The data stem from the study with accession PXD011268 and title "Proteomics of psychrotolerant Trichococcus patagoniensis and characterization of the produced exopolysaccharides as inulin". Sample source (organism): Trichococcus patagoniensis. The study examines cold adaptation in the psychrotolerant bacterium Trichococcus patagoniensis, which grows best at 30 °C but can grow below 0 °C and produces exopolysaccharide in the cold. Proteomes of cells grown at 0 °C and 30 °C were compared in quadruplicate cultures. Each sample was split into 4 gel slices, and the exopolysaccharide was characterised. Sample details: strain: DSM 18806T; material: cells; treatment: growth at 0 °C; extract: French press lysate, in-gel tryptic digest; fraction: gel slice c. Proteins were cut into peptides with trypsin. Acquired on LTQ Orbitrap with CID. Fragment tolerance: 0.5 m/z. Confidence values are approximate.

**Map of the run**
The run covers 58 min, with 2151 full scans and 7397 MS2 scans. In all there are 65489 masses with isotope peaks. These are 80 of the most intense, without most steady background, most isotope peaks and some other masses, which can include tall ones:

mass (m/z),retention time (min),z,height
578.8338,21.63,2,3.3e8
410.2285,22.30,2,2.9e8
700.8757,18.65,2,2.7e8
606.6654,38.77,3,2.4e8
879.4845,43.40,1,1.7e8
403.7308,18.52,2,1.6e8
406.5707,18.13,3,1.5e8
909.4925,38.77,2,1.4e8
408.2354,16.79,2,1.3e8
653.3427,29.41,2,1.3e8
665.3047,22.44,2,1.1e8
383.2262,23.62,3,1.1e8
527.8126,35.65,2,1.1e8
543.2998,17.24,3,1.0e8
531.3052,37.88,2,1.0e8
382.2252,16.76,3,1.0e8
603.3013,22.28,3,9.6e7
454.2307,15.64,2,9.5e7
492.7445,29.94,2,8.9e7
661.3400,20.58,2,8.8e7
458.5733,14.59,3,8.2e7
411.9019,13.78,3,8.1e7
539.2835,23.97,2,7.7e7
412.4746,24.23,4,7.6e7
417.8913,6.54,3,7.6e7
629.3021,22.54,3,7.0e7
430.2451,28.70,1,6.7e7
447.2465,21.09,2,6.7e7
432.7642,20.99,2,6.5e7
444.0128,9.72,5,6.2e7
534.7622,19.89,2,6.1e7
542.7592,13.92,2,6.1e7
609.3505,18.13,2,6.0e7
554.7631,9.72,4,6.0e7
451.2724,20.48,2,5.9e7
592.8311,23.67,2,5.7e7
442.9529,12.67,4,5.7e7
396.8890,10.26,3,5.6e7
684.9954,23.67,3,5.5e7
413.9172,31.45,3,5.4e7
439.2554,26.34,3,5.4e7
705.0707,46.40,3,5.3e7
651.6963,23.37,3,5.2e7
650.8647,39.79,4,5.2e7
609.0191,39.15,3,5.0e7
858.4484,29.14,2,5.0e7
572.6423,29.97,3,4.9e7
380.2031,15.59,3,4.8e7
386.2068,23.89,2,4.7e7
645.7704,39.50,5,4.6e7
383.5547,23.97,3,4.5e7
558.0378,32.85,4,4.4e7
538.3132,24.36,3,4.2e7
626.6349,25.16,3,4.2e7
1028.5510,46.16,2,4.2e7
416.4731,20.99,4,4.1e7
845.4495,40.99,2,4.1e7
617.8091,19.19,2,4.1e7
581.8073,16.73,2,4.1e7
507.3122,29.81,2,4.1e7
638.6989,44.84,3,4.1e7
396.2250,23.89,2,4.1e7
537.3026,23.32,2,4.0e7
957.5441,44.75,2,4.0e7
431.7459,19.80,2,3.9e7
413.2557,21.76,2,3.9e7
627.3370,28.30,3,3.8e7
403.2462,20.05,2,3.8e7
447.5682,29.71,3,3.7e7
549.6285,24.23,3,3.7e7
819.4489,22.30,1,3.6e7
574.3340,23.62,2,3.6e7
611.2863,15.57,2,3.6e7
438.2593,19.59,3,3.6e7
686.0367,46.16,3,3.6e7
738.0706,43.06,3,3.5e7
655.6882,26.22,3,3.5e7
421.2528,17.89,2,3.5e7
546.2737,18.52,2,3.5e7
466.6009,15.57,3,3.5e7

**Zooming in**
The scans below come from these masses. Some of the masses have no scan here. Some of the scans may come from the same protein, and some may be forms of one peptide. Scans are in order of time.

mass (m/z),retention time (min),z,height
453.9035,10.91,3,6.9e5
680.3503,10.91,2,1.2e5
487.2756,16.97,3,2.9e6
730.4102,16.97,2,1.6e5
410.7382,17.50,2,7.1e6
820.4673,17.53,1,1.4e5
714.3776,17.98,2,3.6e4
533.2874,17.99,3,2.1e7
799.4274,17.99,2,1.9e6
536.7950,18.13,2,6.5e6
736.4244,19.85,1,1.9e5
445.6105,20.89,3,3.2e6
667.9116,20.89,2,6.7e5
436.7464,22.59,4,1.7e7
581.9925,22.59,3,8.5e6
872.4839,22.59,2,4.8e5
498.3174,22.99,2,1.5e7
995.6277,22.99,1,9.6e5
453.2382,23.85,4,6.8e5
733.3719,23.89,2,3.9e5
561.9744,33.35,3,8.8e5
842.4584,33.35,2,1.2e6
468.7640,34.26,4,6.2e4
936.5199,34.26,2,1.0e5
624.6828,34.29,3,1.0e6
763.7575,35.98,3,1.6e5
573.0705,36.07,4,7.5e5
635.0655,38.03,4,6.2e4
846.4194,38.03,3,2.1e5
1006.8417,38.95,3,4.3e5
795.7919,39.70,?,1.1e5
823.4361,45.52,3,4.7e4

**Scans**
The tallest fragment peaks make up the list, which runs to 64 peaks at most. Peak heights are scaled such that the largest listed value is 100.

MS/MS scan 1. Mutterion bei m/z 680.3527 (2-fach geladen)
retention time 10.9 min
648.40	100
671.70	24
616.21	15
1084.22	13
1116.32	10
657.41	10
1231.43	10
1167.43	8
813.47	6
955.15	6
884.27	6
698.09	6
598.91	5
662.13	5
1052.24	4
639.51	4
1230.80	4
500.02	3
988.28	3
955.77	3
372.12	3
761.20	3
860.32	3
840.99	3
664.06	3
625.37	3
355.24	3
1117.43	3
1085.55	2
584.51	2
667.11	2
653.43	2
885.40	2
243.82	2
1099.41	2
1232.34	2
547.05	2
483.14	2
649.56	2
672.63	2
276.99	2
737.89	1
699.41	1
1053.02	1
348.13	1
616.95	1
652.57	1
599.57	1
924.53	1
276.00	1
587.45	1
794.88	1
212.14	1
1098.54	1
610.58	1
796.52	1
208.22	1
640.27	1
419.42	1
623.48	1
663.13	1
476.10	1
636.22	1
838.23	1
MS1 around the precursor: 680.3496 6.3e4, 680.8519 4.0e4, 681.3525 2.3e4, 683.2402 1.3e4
Possible peptides:
1. KM(ox)EAAS(fo)VVQQPK 0.90
Ion assignments: y2 (243.82) | y3 (372.12) | y4 (500.02) | y11(2+) (616.21) | b6 (662.13) | b6 iso1 (663.13) | y6 (698.09) | b7 (761.20) | b8 (860.32) | y8 (884.27) | y8 iso1 (885.40) | y9 (955.15) | b9 (988.28) | y10 (1084.22) | b10-NH3 (1099.41) | b10 (1116.32) | b10 iso1 (1117.43) | y11 (1231.43) | y11 iso1 (1232.34)

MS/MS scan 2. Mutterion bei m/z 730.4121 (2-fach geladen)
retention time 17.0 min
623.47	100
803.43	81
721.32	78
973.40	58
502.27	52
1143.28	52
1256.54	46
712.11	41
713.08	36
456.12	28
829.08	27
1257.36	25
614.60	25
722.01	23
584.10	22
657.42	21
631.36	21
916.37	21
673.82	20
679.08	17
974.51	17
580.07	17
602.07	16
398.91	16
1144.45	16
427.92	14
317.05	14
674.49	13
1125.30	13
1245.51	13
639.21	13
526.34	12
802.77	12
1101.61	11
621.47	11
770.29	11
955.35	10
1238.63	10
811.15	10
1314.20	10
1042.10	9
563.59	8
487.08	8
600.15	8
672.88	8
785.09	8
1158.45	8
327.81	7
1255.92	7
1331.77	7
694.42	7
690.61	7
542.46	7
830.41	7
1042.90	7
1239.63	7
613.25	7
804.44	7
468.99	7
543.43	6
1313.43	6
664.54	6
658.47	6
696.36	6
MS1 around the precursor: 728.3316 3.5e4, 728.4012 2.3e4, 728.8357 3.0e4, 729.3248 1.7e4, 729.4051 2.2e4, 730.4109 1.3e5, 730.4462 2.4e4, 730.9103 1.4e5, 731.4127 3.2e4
Possible peptides:
1. LTSGQGIGDKSVIGK 0.99
Ion assignments: y3 (317.05) | b5-H2O (468.99) | b5 (487.08) | y6-H2O (613.25) | y13(2+) (623.47) | y6 (631.36) | b7-H2O (639.21) | b14(2+) or b7 (657.42) | y14(2+) (673.82) | b8-H2O (696.36) | prec-H2O(2+) (721.32) | y8 (803.43) | y8 iso1 (804.44) | b9-H2O (811.15) | b9 (829.08) | y9 (916.37) | y10-H2O (955.35) | y10 (973.40) | y10 iso1 (974.51) | y11 (1101.61) | b12 (1143.28) | b12 iso1 (1144.45) | y12 (1158.45) | b13-H2O (1238.63) | y13 (1245.51) | b13 (1256.54) | b13 iso1 (1257.36) | b14 (1313.43)

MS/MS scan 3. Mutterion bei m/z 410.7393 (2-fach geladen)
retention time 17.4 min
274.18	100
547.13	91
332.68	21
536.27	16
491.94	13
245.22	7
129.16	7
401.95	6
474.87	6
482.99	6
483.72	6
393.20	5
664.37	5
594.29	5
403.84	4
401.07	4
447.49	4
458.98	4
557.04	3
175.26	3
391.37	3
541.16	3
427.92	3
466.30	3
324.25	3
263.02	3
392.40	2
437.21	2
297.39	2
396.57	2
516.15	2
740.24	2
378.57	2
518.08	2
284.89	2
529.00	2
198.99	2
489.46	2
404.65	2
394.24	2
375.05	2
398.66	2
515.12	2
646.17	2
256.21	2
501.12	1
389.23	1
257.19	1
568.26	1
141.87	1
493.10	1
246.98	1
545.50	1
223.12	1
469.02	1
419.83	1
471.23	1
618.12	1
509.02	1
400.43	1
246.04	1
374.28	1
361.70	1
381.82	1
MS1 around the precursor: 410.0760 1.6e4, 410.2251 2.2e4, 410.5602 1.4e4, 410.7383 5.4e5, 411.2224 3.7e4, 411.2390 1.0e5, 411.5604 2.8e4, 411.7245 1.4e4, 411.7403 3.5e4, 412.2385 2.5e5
Possible peptides:
1. GVKFDVR 0.99
Ion assignments: a2 (129.16) | y1 (175.26) | y2 (274.18) | y5(2+) (332.68) | y4 (536.27) | b5 (547.13) | y5 (664.37)

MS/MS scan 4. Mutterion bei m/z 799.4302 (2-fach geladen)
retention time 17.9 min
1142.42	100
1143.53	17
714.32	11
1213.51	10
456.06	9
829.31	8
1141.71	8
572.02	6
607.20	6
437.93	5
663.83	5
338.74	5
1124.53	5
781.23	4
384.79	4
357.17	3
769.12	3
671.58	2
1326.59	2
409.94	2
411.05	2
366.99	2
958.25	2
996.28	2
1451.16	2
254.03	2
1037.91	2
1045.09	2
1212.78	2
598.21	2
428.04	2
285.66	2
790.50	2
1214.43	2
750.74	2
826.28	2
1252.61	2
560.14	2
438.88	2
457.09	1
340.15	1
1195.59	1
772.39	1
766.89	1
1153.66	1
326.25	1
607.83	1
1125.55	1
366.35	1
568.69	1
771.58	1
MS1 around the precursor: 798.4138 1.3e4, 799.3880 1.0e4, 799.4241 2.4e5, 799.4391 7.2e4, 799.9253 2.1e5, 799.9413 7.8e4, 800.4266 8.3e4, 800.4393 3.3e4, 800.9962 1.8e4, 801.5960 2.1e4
Possible peptides:
1. AVTLAPSEGPDDVKAK 0.99
Ion assignments: a4 (357.17) | b4-H2O (366.99) | b5-H2O (437.93) | b5-H2O iso1 (438.88) | b5 (456.06) | b5 iso1 (457.09) | y11(2+) (572.02) | y12(2+) (607.20) | y13(2+) (663.83) | y14(2+) (714.32) | b8 (769.12) | b9 (826.28) | y8 (829.31) | y9 (958.25) | y11-H2O (1124.53) | y11-H2O iso1 (1125.55) | y11 (1142.42) | y11 iso1 (1143.53) | y12 (1213.51) | y12 iso1 (1214.43) | y13 (1326.59)

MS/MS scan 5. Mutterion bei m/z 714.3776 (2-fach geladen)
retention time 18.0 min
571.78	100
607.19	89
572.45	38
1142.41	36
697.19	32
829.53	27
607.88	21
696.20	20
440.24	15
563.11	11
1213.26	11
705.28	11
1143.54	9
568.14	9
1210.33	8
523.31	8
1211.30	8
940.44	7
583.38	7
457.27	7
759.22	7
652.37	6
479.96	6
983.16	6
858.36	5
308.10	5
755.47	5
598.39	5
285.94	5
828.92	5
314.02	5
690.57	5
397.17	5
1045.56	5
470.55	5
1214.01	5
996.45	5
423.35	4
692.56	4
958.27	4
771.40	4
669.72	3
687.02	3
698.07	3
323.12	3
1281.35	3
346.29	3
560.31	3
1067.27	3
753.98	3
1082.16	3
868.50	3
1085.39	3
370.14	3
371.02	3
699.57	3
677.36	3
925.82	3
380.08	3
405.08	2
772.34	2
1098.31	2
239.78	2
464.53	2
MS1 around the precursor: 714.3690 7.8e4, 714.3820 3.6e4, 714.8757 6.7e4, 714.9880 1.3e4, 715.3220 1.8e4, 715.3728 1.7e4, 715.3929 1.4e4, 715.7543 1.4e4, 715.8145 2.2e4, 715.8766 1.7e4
Compared with scan 4, the neutral mass is about 170.11 Da lighter. The peaks in common include that scan's y8, y9, y11, y11(2+), y12 and y12(2+). Moved by the same mass: scan 4's b5 to 285.94 (b3 here).
Possible peptides:
1. TLAPSEGPDDVKAK 0.99
Ion assignments: b3 (285.94) | y5 (560.31) | y11-H2O(2+) or y11-NH3(2+) (563.11) | y11(2+) (571.78) | y12(2+) (607.19) | prec-H2O(2+) (705.28) | y8 (829.53) | y9 (958.27) | b10 (983.16) | b11 (1082.16) | y11 (1142.41) | y11 iso1 (1143.54) | b12 (1210.33) | b12 iso1 (1211.30) | y12 (1213.26) | b13 (1281.35)

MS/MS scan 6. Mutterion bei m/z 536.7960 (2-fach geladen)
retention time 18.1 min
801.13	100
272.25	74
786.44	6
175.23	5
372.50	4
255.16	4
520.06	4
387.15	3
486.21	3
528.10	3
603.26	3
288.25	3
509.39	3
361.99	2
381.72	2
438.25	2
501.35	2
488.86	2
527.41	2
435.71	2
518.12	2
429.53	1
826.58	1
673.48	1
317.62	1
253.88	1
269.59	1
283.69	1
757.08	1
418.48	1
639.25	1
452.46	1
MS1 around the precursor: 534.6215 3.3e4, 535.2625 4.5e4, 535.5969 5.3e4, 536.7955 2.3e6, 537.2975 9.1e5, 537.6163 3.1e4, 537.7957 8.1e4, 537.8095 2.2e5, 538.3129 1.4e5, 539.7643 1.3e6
Possible peptides:
1. MIEIAKDPR 0.70
Ion assignments: y1 (175.23) | y2-NH3 (255.16) | y2 (272.25) | y3 (387.15) | b7 (801.13)

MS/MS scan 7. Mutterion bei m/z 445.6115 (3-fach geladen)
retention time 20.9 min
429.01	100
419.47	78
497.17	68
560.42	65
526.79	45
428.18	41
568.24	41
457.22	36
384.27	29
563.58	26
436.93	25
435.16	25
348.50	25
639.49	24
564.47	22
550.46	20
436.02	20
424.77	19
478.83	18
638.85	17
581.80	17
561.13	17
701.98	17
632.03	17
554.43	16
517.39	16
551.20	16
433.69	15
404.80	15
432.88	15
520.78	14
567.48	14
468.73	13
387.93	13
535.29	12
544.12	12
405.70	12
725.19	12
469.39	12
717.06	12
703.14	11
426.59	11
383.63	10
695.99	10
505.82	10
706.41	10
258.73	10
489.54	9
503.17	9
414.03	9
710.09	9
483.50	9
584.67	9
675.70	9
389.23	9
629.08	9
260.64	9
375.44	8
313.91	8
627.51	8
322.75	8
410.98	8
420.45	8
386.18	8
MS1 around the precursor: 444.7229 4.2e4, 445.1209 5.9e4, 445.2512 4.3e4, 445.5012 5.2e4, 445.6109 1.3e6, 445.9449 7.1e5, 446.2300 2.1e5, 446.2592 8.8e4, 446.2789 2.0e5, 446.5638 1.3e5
Possible peptides:
1. KNLIVQAAPPGVK 0.85
Ion assignments: y8(2+) or b7(2+) (384.27) | b8(2+) (419.47) | y9(2+) (433.69) | y5 (497.17) | y6 or b5 (568.24)

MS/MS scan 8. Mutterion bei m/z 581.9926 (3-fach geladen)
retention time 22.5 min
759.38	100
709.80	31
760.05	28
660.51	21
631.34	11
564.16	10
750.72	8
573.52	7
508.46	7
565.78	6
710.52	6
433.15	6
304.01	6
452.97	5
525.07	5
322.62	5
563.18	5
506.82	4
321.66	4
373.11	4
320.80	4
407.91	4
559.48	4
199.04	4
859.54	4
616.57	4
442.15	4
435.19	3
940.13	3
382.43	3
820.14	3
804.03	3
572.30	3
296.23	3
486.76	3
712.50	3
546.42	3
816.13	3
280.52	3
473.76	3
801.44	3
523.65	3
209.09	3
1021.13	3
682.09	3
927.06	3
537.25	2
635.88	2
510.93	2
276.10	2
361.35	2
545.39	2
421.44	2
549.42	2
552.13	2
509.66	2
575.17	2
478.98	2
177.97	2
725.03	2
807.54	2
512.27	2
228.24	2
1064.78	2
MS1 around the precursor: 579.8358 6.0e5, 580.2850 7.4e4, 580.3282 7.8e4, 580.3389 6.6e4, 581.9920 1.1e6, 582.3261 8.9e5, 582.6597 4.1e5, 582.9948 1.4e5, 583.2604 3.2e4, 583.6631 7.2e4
Possible peptides:
1. IIVVSDDVSRDELRK 0.99
Ion assignments: b5 (512.27) | y4 (545.39) | y9(2+) (559.48) | y5 or y11(2+) (660.51) | y12(2+) (709.80) | y13-H2O(2+) or y13-NH3(2+) (750.72) | y13(2+) (759.38) | y14(2+) (816.13)

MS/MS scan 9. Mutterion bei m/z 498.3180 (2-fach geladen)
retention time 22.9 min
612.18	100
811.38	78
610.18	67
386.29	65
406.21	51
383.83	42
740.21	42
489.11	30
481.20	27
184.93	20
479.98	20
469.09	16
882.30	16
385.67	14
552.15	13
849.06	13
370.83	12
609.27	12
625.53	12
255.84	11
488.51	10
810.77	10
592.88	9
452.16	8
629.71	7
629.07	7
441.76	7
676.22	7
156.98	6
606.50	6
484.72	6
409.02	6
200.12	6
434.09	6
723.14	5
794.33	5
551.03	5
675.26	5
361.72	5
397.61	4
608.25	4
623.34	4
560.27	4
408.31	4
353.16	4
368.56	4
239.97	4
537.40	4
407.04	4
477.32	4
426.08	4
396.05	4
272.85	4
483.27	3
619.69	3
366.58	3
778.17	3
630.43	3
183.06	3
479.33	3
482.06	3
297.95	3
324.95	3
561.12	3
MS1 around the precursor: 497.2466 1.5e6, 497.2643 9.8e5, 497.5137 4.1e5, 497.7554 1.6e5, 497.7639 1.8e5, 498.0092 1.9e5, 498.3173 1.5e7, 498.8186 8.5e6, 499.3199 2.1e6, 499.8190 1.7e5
Possible peptides:
1. IAAQILPAAK 0.99
Ion assignments: a2 (156.98) | b2 (184.93) | b3 (255.84) | y7(2+) (370.83) | b4 (383.83) | y4 (386.29) | y8(2+) (406.21) | a5 (469.09) | b5-NH3 (479.98) | prec-H2O(2+) (489.11) | b6 (610.18) | y6 (612.18) | y7-NH3 (723.14) | y7 (740.21) | b8 (778.17) | y8-NH3 (794.33) | y8 (811.38) | b9 (849.06) | y9 (882.30)

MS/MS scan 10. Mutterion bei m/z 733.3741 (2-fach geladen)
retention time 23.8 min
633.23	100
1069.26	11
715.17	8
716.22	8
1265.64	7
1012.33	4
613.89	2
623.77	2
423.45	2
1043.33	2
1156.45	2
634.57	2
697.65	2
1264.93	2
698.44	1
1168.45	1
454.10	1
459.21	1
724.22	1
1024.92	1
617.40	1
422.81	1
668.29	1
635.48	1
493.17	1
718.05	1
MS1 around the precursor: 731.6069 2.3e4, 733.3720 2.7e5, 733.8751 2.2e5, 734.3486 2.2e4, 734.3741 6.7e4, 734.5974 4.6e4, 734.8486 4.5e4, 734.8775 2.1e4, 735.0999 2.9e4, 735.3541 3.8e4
Possible peptides:
1. AEPVGC(cam)TNTILYK 0.99
Ion assignments: b5 (454.10) | y11(2+) (633.23) | b7 (715.17) | y8 (1012.33) | b10 (1043.33) | y9 (1069.26) | b11 (1156.45) | y11 (1265.64)

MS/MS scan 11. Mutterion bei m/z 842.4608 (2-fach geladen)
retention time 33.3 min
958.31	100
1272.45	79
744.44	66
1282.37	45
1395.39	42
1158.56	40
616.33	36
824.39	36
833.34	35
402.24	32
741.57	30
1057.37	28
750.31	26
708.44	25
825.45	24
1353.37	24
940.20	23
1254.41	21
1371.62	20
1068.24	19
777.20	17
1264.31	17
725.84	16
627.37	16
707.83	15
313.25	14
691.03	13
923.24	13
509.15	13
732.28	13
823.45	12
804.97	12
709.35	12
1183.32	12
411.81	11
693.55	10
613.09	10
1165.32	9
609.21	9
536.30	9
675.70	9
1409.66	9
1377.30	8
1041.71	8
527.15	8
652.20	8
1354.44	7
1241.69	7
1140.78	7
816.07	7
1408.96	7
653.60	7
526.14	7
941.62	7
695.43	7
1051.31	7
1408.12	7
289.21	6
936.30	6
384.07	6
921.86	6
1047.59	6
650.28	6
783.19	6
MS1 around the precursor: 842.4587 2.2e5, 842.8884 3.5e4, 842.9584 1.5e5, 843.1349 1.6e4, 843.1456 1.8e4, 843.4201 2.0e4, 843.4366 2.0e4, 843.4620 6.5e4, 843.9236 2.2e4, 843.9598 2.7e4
Possible peptides:
1. IAQVNTVDVQDVLNR 0.99
Ion assignments: y2 (289.21) | b3 (313.25) | y3 (402.24) | b5-NH3 (509.15) | b5 (526.14) | b6-H2O (609.21) | y5 (616.33) | b6 (627.37) | y6 (744.44) | y13(2+) (750.31) | prec-H2O(2+) (833.34) | b9-NH3 (923.24) | b9 (940.20) | y8 (958.31) | b10-NH3 (1051.31) | y9 (1057.37) | b10 (1068.24) | y10 (1158.56) | b11-H2O (1165.32) | b11 (1183.32) | y11-H2O or a12 (1254.41) | y11 (1272.45) | b12 (1282.37) | y12 (1371.62) | b13 (1395.39)

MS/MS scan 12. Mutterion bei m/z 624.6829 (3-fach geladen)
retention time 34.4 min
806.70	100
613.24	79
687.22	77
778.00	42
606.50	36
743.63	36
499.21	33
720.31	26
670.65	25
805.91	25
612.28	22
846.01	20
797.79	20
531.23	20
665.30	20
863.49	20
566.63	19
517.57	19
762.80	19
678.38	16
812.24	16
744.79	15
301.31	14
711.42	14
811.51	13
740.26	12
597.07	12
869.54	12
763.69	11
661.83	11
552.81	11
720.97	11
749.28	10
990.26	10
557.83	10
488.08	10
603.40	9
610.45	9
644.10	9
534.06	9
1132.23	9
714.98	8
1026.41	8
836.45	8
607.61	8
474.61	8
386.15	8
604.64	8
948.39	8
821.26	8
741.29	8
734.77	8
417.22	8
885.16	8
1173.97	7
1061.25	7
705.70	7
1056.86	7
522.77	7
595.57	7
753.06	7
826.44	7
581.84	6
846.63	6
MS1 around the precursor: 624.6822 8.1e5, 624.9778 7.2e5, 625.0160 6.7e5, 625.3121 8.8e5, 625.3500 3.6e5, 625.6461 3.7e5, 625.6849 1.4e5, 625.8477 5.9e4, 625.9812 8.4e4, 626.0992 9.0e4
Relative to scan 9, the neutral mass is about 876.41 Da heavier. Shared peaks include that scan's y4, y6, y7 and y8. Moved by the same mass: scan 9's b2 to 1061.25 (b10 here).
Possible peptides:
1. LSM(ox)DSAQKIAAQILPAAK 0.99
Ion assignments: y4 (386.15) | y5 (499.21) | b10(2+) (531.23) | b11(2+) (566.63) | y6 (612.28) | y13(2+) (661.83) | b13-H2O(2+) (678.38) | b13(2+) (687.22) | y14(2+) (705.70) | b14-H2O(2+) (734.77) | y7 (740.26) | y7 iso1 (741.29) | b14(2+) (743.63) | b7 (749.28) | y15(2+) (762.80) | y8 (811.51) | y16(2+) (836.45) | b17(2+) (863.49) | b9 (990.26) | b10 (1061.25)

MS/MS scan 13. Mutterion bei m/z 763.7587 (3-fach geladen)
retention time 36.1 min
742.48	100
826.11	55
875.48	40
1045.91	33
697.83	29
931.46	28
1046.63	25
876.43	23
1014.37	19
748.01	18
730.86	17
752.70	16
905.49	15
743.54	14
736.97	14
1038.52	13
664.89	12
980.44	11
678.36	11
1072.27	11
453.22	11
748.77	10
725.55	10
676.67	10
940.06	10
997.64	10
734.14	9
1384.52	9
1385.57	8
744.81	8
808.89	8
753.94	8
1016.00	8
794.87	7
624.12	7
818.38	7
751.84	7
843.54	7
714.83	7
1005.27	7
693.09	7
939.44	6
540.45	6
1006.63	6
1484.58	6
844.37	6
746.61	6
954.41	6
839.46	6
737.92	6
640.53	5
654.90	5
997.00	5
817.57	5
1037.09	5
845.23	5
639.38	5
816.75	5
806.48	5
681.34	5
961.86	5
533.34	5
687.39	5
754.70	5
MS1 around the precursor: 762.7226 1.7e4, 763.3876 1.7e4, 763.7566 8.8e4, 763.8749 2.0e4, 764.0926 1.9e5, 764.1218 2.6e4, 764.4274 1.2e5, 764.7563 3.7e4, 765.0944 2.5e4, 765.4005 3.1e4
Possible peptides:
1. VVVNKVLSM(ox)GPEDVKAFEALK 0.99
Ion assignments: y8(2+) (453.22) | b5 (540.45) | y11(2+) (624.12) | b6 (639.38) | y18(3+) (664.89) | y6 (678.36) | b13(2+) (693.09) | y19(3+) (697.83) | y20(3+) (730.86) | b14(2+) (742.48) | b7 (752.70) | y15(2+) (826.11) | b8 (839.46) | y16(2+) (875.48) | y8 (905.49) | y17(2+) (939.44) | b18(2+) (980.44) | b19-H2O(2+) (1006.63) | y19-H2O(2+) (1037.09) | y19(2+) (1045.91) | b20(2+) (1072.27) | b13 (1384.52) | b13 iso1 (1385.57)

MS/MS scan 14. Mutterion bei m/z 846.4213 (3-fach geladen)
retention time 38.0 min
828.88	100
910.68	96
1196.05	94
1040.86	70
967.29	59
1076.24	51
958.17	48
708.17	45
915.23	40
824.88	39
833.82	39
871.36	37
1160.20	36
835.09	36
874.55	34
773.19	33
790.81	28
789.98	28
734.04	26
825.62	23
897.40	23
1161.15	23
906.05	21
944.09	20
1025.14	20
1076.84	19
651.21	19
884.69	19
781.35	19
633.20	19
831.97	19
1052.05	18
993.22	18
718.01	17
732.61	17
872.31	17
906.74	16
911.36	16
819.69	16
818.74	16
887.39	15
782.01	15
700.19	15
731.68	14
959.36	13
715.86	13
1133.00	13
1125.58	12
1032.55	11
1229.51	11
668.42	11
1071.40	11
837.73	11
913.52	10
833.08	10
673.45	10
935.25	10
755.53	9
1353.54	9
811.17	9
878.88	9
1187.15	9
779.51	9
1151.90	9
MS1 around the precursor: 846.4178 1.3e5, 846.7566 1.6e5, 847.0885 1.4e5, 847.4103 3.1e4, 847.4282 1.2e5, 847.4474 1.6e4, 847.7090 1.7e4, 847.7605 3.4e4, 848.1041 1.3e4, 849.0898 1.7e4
Possible peptides:
1. GFIRAETVSYNDLLSYGSM(ox)QAAK 0.90
Ion assignments: y6-H2O (633.20) | y6 (651.21) | y7 (708.17) | b13(2+) (734.04) | b15-H2O(2+) (824.88) | b15(2+) (833.82) | y8 (871.36) | y8 iso1 (872.31) | b8 (874.55) | b16(2+) (915.23) | b17(2+) (944.09) | y9 (958.17) | y9 iso1 (959.36) | y19(2+) (1032.55) | y10 (1071.40) | b22(2+) (1196.05) | b12 (1353.54)

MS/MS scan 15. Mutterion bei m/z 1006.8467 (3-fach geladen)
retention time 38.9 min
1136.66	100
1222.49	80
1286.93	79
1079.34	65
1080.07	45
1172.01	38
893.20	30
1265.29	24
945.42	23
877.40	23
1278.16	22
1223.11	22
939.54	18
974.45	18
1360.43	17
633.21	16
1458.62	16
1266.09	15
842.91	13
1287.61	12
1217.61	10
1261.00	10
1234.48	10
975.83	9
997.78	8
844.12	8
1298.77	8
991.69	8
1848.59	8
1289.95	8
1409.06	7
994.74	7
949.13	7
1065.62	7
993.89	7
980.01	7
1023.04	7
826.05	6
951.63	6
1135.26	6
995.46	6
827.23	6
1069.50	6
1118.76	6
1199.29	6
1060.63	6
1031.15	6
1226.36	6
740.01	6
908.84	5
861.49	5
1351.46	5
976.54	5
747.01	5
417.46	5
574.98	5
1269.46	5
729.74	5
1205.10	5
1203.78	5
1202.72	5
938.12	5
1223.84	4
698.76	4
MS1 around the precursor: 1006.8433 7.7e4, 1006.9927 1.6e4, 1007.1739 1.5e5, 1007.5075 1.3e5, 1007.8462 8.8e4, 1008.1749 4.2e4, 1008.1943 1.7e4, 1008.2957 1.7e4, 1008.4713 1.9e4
Compared with scan 10, the neutral mass is about 1552.78 Da heavier. Shared peaks include scan 10's y9, y11 and y11(2+).
Possible peptides:
1. IANFETANPLYYRAEPVGC(cam)TNTILYK 0.90
Ion assignments: y11(2+) (633.21) | b8 (861.49) | b15(2+) (877.40) | y15(2+) (893.20) | y24-H2O(3+) (939.54) | y24(3+) (945.42) | y16(2+) (974.45) | b17(2+) (975.83) | y17(2+) (1031.15) | y9 (1069.50) | y18(2+) (1079.34) | y19(2+) (1136.66) | y20(2+) (1172.01) | b11-NH3 (1217.61) | y21(2+) (1222.49) | b11 (1234.48) | y11 (1265.29) | y11 iso1 (1266.09) | y22-H2O(2+) (1278.16) | y22(2+) (1286.93) | b23(2+) (1298.77) | y23(2+) (1360.43)

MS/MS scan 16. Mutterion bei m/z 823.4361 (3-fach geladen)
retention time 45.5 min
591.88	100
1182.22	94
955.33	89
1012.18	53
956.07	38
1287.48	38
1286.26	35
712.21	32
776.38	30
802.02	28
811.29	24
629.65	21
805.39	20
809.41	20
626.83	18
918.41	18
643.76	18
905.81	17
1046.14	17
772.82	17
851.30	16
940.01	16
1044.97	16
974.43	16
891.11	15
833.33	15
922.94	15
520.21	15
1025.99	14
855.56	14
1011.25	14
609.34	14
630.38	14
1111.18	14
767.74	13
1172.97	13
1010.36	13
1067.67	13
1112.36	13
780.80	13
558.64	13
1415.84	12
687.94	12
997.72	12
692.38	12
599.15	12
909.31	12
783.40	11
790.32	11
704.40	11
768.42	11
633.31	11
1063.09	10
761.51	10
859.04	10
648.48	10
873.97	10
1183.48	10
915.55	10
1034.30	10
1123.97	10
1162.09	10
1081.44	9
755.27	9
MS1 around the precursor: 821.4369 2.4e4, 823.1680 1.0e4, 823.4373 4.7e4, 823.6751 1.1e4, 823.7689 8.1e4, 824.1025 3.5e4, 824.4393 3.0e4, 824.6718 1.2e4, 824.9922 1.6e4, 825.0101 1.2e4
Possible peptides:
1. FGLQIEDIEKIPYAM(ox)AIAGGSTK 0.99
Ion assignments: y12(2+) (591.88) | b11(2+) (643.76) | b6 (687.94) | b12(2+) (692.38) | y14(2+) (712.21) | b14(2+) (809.41) | y16(2+) (833.33) | y9 (851.30) | b16(2+) (918.41) | y18(2+) (955.33) | b18(2+) (1010.36) | y19(2+) (1012.18) | b21(2+) (1111.18) | y12 (1182.22) | b11 (1286.26)

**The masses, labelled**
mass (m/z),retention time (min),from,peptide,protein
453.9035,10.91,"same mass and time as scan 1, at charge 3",KM(ox)EAAS(fo)VVQQPK,PTS system mannose-specific EIIAB component (A0A2T5IL11)
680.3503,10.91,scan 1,KM(ox)EAAS(fo)VVQQPK,PTS system mannose-specific EIIAB component (A0A2T5IL11)
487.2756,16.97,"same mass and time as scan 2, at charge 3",LTSGQGIGDKSVIGK,Pyruvate kinase (A0A2T5ILI6)
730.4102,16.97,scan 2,LTSGQGIGDKSVIGK,Pyruvate kinase (A0A2T5ILI6)
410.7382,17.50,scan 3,GVKFDVR,PTS system mannose-specific EIIAB component (A0A2T5IL11)
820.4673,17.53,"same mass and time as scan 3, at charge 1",GVKFDVR,PTS system mannose-specific EIIAB component (A0A2T5IL11)
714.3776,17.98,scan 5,TLAPSEGPDDVKAK,PTS system mannose-specific EIIAB component (A0A2T5IL11)
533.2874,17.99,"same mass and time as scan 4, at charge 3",AVTLAPSEGPDDVKAK,PTS system mannose-specific EIIAB component (A0A2T5IL11)
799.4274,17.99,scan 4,AVTLAPSEGPDDVKAK,PTS system mannose-specific EIIAB component (A0A2T5IL11)
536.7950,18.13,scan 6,MIEIAKDPR (uncertain),"PTS system mannose-specific EIIAB component (A0A2T5IL11), if the peptide is right"
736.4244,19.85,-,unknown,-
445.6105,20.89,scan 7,KNLIVQAAPPGVK,PTS system mannose-specific EIIAB component (A0A2T5IL11)
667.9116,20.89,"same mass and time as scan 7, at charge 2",KNLIVQAAPPGVK,PTS system mannose-specific EIIAB component (A0A2T5IL11)
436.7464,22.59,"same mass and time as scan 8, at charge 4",IIVVSDDVSRDELRK,PTS system mannose-specific EIIAB component (A0A2T5IL11)
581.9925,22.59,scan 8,IIVVSDDVSRDELRK,PTS system mannose-specific EIIAB component (A0A2T5IL11)
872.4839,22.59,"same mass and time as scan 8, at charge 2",IIVVSDDVSRDELRK,PTS system mannose-specific EIIAB component (A0A2T5IL11)
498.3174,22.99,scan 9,IAAQILPAAK,PTS system mannose-specific EIIAB component (A0A2T5IL11)
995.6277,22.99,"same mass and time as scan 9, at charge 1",IAAQILPAAK,PTS system mannose-specific EIIAB component (A0A2T5IL11)
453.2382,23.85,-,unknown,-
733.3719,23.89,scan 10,AEPVGC(cam)TNTILYK,ppaC
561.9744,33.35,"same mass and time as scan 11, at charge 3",IAQVNTVDVQDVLNR,ppaC
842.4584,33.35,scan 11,IAQVNTVDVQDVLNR,ppaC
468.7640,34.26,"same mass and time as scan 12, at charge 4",LSM(ox)DSAQKIAAQILPAAK,PTS system mannose-specific EIIAB component (A0A2T5IL11)
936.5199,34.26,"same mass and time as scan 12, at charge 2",LSM(ox)DSAQKIAAQILPAAK,PTS system mannose-specific EIIAB component (A0A2T5IL11)
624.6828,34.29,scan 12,LSM(ox)DSAQKIAAQILPAAK,PTS system mannose-specific EIIAB component (A0A2T5IL11)
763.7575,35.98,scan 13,VVVNKVLSM(ox)GPEDVKAFEALK,PTS system mannose-specific EIIAB component (A0A2T5IL11)
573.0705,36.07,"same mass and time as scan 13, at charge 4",VVVNKVLSM(ox)GPEDVKAFEALK,PTS system mannose-specific EIIAB component (A0A2T5IL11)
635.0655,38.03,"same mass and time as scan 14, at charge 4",GFIRAETVSYNDLLSYGSM(ox)QAAK,ychF
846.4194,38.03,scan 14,GFIRAETVSYNDLLSYGSM(ox)QAAK,ychF
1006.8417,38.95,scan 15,IANFETANPLYYRAEPVGC(cam)TNTILYK,ppaC
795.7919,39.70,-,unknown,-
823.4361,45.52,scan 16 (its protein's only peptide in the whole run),FGLQIEDIEKIPYAM(ox)AIAGGSTK,Central glycolytic genes regulator (A0A2T5IN62) (rests on one peptide)

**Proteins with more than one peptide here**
- Scans 1, 3, 4, 5, 7, 8, 9, 12 and 13: 9 peptides of PTS system mannose-specific EIIAB component (C8U37_10881, A0A2T5IL11). These scans cover residues 32-47, 106-123, 137-148, 191-217, 275-295 and 298-304 of its 328 residues. Scan 6 may belong here too.
- Scans 10, 11 and 15: 3 peptides of Probable manganese-dependent inorganic pyrophosphatase (ppaC, A0A2T5IKW1). These scans cover residues 100-125 and 216-230 of its 309 residues.